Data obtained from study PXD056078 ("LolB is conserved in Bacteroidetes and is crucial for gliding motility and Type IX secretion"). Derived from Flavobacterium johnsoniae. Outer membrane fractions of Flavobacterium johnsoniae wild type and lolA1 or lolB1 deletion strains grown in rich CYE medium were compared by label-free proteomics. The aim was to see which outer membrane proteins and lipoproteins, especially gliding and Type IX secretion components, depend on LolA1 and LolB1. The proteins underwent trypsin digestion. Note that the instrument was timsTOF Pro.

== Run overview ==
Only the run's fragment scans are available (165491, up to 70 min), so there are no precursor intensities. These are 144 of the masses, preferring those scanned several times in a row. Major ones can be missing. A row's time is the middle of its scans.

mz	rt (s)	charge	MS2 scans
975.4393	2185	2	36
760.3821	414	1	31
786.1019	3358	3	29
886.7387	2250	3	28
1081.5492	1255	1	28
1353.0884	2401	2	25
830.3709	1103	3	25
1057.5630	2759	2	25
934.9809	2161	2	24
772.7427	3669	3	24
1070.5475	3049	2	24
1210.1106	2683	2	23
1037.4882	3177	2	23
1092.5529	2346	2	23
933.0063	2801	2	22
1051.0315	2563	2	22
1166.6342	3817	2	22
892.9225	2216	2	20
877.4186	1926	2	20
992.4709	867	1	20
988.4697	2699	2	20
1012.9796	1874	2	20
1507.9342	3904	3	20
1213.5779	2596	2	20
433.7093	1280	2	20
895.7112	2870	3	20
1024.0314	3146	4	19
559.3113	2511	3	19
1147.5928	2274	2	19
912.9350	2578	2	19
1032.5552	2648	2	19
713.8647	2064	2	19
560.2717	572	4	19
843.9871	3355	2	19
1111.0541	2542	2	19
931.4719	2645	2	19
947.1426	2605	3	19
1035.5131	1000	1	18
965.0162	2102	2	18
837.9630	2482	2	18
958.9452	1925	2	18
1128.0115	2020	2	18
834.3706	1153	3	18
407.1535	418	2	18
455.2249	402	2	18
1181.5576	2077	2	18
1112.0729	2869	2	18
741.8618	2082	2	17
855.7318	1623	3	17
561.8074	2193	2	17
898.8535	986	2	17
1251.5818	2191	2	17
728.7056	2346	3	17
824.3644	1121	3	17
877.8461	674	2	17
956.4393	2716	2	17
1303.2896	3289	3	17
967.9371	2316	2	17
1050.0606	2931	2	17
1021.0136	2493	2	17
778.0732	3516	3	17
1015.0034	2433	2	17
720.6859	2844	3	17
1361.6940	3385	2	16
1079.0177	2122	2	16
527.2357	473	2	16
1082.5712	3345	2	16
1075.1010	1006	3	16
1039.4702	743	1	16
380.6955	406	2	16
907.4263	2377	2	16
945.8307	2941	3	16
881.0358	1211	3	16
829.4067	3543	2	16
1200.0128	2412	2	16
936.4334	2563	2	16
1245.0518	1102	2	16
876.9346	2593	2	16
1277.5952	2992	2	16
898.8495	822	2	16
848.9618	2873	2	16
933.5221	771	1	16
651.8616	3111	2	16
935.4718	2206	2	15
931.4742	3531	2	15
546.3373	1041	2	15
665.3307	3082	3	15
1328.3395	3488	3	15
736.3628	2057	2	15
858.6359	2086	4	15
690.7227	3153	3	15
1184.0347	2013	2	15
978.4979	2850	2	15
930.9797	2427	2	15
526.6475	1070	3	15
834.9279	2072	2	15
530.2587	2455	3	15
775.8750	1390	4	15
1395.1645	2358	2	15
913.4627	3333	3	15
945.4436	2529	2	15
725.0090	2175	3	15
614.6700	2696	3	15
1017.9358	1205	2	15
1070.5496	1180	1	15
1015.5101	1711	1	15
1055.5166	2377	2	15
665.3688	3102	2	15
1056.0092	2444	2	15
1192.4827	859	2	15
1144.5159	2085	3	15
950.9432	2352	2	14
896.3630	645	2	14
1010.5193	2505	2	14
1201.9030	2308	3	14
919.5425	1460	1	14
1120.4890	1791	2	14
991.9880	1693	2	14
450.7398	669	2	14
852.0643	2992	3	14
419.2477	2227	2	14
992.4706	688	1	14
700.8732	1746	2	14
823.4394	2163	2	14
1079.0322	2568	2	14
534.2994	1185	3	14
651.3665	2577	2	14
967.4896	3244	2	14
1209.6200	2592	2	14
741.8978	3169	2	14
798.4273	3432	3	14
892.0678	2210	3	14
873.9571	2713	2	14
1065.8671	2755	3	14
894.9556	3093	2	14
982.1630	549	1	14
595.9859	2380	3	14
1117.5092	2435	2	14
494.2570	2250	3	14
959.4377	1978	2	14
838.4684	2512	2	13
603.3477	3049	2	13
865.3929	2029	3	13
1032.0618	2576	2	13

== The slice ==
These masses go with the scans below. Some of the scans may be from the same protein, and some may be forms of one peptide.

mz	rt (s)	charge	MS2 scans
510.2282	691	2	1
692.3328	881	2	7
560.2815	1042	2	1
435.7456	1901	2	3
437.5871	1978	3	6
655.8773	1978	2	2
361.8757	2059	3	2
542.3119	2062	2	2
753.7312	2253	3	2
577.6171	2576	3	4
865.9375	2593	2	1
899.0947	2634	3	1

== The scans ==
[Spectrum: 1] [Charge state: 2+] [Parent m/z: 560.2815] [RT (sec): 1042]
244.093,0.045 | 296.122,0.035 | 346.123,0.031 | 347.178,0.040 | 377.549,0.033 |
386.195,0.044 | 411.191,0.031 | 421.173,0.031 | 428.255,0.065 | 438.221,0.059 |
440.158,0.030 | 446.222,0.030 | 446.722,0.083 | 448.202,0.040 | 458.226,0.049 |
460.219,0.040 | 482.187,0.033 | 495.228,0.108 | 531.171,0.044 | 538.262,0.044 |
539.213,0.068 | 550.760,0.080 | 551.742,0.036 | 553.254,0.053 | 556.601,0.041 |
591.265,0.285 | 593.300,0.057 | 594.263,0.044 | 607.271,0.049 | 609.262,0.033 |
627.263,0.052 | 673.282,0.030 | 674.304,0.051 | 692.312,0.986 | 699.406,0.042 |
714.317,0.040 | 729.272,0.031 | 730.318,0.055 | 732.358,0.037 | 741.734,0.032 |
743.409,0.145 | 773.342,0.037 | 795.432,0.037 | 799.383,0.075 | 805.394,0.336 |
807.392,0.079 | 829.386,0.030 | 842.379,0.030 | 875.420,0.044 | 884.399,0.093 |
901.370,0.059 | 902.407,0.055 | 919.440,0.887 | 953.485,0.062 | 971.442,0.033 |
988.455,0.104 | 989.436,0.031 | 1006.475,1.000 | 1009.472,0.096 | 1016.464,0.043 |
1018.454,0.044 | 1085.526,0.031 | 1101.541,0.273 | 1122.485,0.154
Interpretation: ISNLTDEAEK
Estimated probability: 0.99
Runners-up: n/a
Peak labels:
346.123: internal TDE
428.255: b4
458.226: y4-H2O
460.219: y8 2+
495.228: y9-NH3 2+
591.265: y5
674.304: y6-H2O
692.312: y6
805.394: y7
902.407: y8-NH3
919.440: y8
988.455: y9-H2O
989.436: y9-NH3
1006.475: y9

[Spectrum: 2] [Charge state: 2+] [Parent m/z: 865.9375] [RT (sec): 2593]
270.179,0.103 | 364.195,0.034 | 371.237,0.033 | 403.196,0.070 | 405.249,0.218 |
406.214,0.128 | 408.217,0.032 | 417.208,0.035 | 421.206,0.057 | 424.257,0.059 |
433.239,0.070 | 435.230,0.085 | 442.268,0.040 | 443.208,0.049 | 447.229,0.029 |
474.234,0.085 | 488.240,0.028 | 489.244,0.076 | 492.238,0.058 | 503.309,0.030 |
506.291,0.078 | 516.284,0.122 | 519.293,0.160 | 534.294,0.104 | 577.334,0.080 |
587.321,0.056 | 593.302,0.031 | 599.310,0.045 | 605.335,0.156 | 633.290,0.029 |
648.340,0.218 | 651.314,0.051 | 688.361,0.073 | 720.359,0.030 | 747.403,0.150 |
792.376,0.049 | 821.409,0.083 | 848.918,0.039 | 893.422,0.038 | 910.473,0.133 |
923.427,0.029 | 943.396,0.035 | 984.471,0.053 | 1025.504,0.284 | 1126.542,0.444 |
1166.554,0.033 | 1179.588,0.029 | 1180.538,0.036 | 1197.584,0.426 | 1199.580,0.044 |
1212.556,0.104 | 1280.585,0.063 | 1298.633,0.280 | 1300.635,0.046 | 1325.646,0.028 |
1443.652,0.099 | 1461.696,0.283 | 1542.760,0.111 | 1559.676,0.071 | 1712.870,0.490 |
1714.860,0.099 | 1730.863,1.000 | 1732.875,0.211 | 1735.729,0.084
Interpretation: IGVYTATDYVEIMQK
Estimated probability: 0.99
Runners-up: n/a
Peak labels:
270.179: b3
405.249: a4
406.214: y3
421.206: internal GVYT
433.239: b4
447.229: y7-NH3 2+
516.284: b5-H2O
519.293: y4
534.294: b5
577.334: a6
587.321: b6-H2O
605.335: b6
648.340: y5
688.361: b7-H2O
747.403: y6
821.409: b8
910.473: y7
984.471: b9
1025.504: y8
1126.542: y9
1179.588: y10-H2O
1180.538: y10-NH3
1197.584: y10
1212.556: b11
1298.633: y11
1325.646: b12
1461.696: y12
1542.760: y13-H2O
1730.863: parent

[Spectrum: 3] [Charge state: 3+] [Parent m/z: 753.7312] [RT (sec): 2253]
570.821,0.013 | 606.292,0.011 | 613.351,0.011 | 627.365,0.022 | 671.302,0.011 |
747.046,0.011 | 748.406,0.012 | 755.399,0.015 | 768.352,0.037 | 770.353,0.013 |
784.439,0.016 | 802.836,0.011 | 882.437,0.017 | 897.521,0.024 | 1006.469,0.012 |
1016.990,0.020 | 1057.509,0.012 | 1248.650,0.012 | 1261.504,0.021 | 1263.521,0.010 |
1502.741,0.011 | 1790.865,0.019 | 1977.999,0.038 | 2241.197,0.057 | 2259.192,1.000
Interpretation: LINKWEIDKISNLTDEAEK
Estimated probability: 0.90
Runners-up: n/a
Peak labels:
570.821: b9 2+
627.365: b10 2+
784.439: b6
897.521: b7
1006.469: y9
1790.865: y15
2259.192: parent

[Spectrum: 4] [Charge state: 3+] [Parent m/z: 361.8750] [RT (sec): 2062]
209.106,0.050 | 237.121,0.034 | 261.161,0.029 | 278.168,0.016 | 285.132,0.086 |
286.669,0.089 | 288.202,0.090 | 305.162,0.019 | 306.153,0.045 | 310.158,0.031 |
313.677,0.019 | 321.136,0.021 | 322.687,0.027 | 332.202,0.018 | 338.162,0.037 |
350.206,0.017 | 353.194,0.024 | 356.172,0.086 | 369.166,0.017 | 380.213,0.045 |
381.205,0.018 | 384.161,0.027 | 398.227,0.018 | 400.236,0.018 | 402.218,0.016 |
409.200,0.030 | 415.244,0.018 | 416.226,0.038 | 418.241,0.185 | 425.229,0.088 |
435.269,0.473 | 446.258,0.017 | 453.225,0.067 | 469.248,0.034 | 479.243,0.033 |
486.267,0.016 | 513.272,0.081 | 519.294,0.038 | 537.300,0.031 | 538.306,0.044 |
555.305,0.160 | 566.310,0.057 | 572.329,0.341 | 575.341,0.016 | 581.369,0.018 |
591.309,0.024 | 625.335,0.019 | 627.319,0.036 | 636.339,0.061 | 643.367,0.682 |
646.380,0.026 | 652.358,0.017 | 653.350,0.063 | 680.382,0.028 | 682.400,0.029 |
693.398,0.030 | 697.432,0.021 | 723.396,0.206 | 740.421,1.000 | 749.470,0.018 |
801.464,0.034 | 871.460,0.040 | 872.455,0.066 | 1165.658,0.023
Interpretation: IVMPAHFLR
Estimated probability: 0.99
Runners-up: n/a
Peak labels:
261.161: internal FL
285.132: internal HF
286.669: y4 2+
288.202: y2
306.153: internal PAH
313.677: y5-NH3 2+
356.172: internal AHF
418.241: y3-NH3
435.269: y3
453.225: internal PAHF
555.305: y4-NH3
566.310: internal PAHFL
572.329: y4
643.367: y5
723.396: y6-NH3
740.421: y6
871.460: y7

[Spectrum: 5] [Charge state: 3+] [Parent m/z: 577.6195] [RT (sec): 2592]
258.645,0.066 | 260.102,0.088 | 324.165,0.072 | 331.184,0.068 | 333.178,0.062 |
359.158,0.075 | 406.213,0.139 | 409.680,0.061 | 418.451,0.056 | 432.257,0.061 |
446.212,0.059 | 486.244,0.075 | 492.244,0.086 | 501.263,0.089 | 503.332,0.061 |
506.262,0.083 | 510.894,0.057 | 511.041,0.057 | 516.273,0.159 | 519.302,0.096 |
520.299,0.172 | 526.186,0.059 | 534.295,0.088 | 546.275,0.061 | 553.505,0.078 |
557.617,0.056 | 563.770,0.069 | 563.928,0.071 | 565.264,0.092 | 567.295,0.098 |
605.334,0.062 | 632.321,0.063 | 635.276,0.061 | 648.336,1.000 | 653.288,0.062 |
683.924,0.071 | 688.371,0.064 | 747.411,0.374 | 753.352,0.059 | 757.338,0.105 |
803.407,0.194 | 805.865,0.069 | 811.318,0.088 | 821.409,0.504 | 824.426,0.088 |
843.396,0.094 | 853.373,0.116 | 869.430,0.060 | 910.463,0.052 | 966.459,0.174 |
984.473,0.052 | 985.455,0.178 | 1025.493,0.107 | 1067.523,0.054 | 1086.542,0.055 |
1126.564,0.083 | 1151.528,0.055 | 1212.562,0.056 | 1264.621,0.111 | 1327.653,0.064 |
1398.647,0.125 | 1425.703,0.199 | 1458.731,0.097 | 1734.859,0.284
Same neutral mass as scan 2, in a different charge state and at about the same time. Recurring here: that scan's b11, y3, y4, y5, y6, y7, y8 and y9.
Interpretation: IGVYTATDYVEIMQK
Estimated probability: 0.90
Runners-up: n/a
Peak labels:
406.213: y3
516.273: b5-H2O
519.302: y4
534.295: b5
563.770: y9 2+
605.334: b6
648.336: y5
688.371: b7-H2O
747.411: y6
803.407: b8-H2O
821.409: b8
910.463: y7
966.459: b9-H2O
984.473: b9
1025.493: y8
1126.564: y9
1212.562: b11

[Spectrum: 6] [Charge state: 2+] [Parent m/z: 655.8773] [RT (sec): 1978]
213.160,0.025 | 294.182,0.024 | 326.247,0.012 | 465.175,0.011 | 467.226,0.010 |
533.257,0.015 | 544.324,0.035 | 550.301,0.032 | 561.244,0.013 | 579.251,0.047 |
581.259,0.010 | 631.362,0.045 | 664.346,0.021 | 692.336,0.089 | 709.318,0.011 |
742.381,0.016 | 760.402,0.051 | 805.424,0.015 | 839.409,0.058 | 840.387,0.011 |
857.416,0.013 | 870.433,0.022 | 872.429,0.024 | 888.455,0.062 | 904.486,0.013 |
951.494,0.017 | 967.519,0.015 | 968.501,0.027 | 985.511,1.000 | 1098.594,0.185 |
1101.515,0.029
Interpretation: IVIPQESHIFK
Estimated probability: 0.99
Runners-up: n/a
Peak labels:
213.160: b2
294.182: y2
326.247: b3
467.226: internal ESHI
544.324: y4
579.251: internal PQESH
631.362: y5
692.336: internal PQESHI
742.381: y6-H2O
760.402: y6
888.455: y7
904.486: b8
985.511: y8
1098.594: y9

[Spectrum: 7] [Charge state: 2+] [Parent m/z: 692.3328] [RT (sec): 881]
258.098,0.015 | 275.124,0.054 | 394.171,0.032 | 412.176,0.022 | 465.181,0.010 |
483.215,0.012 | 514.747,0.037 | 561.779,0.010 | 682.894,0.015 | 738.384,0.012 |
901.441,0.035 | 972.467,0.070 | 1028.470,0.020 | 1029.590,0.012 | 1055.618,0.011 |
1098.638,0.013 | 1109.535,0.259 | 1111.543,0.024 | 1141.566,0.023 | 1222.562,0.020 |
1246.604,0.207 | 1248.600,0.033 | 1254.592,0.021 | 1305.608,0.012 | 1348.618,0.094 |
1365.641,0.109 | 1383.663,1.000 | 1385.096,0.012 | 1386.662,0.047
Interpretation: HHHAYSEFVTR
Estimated probability: 0.99
Runners-up: n/a
Peak labels:
275.124: b2
394.171: b3-H2O
412.176: b3
483.215: b4
738.384: y6
901.441: y7
972.467: y8
1109.535: y9
1246.604: y10

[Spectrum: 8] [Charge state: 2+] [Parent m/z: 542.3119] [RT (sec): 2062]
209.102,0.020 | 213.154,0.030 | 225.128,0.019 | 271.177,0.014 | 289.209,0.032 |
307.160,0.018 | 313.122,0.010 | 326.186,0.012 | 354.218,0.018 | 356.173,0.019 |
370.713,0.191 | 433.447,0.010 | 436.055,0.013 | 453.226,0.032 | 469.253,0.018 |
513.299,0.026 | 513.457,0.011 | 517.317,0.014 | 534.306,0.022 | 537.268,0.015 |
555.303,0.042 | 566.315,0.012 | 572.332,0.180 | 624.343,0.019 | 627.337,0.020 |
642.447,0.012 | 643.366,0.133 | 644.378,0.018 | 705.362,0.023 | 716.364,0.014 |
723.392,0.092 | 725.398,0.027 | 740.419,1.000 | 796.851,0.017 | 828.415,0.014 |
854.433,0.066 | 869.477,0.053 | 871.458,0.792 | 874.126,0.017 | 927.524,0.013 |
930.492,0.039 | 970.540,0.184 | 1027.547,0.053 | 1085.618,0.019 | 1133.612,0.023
The same neutral mass as scan 4, at another charge and at about the same time. Recurring here: that scan's y4, y5, y6 and y7.
Interpretation: IVMPAHFLR
Estimated probability: 0.99
Runners-up: n/a
Peak labels:
209.102: internal AH
271.177: y2-NH3
326.186: b3-H2O
356.173: internal AHF
370.713: y6 2+
453.226: internal PAHF
469.253: internal AHFL
555.303: y4-NH3
572.332: y4
643.366: y5
723.392: y6-NH3
740.419: y6
854.433: y7-NH3
871.458: y7

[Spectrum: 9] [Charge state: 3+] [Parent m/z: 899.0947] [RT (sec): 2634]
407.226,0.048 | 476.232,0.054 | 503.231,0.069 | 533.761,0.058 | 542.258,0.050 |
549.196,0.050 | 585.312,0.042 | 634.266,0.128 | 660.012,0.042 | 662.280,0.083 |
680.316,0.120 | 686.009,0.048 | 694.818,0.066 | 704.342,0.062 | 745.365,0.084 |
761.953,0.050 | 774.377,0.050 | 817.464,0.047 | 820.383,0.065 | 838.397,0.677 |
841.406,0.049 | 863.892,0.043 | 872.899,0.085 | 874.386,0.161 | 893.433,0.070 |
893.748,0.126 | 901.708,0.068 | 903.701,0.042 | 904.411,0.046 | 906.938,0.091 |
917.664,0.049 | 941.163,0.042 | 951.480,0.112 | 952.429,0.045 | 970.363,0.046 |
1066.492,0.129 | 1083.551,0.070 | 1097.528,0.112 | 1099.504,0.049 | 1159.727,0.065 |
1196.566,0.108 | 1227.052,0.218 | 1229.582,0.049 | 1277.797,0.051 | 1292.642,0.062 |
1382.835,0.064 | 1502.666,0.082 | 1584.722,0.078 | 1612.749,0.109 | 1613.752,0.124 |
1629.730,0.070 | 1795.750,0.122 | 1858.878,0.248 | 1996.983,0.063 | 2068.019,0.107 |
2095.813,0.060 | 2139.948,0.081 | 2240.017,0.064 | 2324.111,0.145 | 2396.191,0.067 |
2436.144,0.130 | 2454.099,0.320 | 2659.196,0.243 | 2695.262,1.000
Interpretation: EIEMTTQHLINDGFDIGTGTDPYK
Estimated probability: 0.90
Runners-up: n/a
Peak labels:
407.226: y3
533.761: y10 2+
542.258: b9 2+
680.316: y6
704.342: b12-H2O 2+
820.383: y8-H2O
838.397: y8
863.892: b15-H2O 2+
872.899: b15 2+
951.480: y9
952.429: b8-H2O
1066.492: y10
1196.566: y11-NH3
1227.052: y22 2+
1292.642: b11-H2O
1612.749: y15
1613.752: y15 isotope
1629.730: b14
2324.111: y21
2436.144: y22-NH3
2695.262: parent

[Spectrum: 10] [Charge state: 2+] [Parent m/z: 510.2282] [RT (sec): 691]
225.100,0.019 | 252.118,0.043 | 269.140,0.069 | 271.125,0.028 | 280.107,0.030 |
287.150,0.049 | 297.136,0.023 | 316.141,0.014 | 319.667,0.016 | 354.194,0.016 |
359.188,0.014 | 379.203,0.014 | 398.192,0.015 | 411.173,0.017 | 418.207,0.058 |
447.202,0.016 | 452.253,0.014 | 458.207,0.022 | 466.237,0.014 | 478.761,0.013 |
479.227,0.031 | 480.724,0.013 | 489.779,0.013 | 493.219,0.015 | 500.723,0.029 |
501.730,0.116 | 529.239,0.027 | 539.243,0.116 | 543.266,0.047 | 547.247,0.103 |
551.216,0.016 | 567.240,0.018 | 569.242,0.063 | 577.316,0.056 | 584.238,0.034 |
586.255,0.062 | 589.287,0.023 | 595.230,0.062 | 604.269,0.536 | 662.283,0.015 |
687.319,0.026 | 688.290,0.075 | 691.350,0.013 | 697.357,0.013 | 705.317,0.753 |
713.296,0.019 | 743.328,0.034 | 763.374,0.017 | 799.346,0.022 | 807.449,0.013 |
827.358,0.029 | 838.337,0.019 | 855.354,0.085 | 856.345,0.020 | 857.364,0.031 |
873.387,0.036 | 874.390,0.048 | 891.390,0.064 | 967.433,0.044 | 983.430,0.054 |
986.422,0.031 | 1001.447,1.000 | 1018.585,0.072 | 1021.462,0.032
Interpretation: QWTGEENR
Estimated probability: 0.99
Runners-up: n/a
Peak labels:
287.150: a2
297.136: b2-H2O
418.207: y3
529.239: y4-H2O
547.247: y4
586.255: y5-H2O
604.269: y5
688.290: y6-NH3
705.317: y6
713.296: b6-H2O
873.387: y7-H2O
891.390: y7

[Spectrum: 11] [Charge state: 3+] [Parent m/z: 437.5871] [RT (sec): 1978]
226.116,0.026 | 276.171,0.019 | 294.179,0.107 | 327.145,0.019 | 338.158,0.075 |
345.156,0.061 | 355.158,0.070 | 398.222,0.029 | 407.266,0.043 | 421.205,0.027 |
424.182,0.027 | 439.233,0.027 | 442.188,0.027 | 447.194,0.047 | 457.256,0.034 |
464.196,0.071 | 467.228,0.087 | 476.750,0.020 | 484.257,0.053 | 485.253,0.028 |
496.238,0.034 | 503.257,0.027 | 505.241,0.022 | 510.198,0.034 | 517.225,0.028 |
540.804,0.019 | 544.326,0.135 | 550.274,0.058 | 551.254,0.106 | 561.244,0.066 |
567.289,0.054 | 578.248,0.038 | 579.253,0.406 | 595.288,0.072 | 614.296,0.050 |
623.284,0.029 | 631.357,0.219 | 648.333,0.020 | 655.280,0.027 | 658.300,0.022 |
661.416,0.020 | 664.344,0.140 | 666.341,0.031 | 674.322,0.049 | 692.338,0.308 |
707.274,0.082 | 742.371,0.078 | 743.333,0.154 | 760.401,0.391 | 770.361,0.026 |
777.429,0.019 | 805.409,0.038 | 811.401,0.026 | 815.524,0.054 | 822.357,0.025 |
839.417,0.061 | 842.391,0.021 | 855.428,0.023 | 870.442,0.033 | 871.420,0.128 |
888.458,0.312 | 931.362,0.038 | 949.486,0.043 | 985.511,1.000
The same neutral mass as scan 6, in a different charge state and at about the same time. Shared peaks include that scan's y2, y4, y5, y6, y7 and y8.
Interpretation: IVIPQESHIFK
Estimated probability: 0.99
Runners-up: n/a
Peak labels:
276.171: y2-H2O
294.179: y2
398.222: internal HIF
407.266: y3
467.228: internal ESHI
484.257: y8-H2O 2+
485.253: internal SHIF
544.326: y4
579.253: internal PQESH
631.357: y5
692.338: internal PQESHI
760.401: y6
870.442: y7-H2O
888.458: y7
985.511: y8

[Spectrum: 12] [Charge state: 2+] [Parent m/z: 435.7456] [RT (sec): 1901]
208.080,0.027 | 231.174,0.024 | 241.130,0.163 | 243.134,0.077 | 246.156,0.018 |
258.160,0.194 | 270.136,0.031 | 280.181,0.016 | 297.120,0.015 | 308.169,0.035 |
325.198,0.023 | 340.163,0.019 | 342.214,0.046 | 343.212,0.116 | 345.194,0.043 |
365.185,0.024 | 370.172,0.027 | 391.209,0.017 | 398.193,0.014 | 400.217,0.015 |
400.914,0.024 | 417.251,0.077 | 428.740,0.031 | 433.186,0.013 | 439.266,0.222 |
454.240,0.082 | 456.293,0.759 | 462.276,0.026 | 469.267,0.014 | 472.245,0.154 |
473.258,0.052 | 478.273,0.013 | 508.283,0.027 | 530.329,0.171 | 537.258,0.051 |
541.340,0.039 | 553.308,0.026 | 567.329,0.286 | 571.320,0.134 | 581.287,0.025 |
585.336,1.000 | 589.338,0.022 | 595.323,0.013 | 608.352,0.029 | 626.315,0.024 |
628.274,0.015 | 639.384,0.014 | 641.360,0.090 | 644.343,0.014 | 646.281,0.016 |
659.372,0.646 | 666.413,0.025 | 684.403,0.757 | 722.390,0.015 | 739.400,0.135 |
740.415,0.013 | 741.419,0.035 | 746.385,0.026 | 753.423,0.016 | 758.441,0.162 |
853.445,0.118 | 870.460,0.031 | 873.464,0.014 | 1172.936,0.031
Interpretation: WVEPARL
Estimated probability: 0.99
Runners-up: n/a
Peak labels:
258.160: a2
325.198: internal PAR
342.214: y3-NH3
439.266: y4-NH3
454.240: internal EPAR
456.293: y4
567.329: y5-H2O
585.336: y5
684.403: y6
739.400: b6

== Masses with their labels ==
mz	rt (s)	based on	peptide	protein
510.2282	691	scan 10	QWTGEENR	Acyl-[acyl-carrier-protein] desaturase (A0A1M6PN58)
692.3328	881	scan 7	HHHAYSEFVTR	Acyl-[acyl-carrier-protein] desaturase (A0A1M6PN58)
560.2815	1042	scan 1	ISNLTDEAEK	Acyl-[acyl-carrier-protein] desaturase (A0A1M6PN58)
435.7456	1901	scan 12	WVEPARL	Acyl-[acyl-carrier-protein] desaturase (A0A1M6PN58)
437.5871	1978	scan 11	IVIPQESHIFK	Acyl-[acyl-carrier-protein] desaturase (A0A1M6PN58)
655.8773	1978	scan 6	IVIPQESHIFK	Acyl-[acyl-carrier-protein] desaturase (A0A1M6PN58)
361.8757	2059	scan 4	IVMPAHFLR	Acyl-[acyl-carrier-protein] desaturase (A0A1M6PN58)
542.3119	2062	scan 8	IVMPAHFLR	Acyl-[acyl-carrier-protein] desaturase (A0A1M6PN58)
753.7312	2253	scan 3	LINKWEIDKISNLTDEAEK	Acyl-[acyl-carrier-protein] desaturase (A0A1M6PN58)
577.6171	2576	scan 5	IGVYTATDYVEIMQK	Acyl-[acyl-carrier-protein] desaturase (A0A1M6PN58)
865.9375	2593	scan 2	IGVYTATDYVEIMQK	Acyl-[acyl-carrier-protein] desaturase (A0A1M6PN58)
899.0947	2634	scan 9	EIEMTTQHLINDGFDIGTGTDPYK	Acyl-[acyl-carrier-protein] desaturase (A0A1M6PN58)

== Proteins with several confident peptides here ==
- Scans 1, 2, 3, 4, 5, 6, 7, 8, 9, 10, 11 and 12: 9 peptides of Acyl-[acyl-carrier-protein] desaturase (SAMN05444388_108145, A0A1M6PN58). These scans cover residues 108-115, 134-157, 202-212, 233-241, 261-294 and 313-330 of its 330 residues.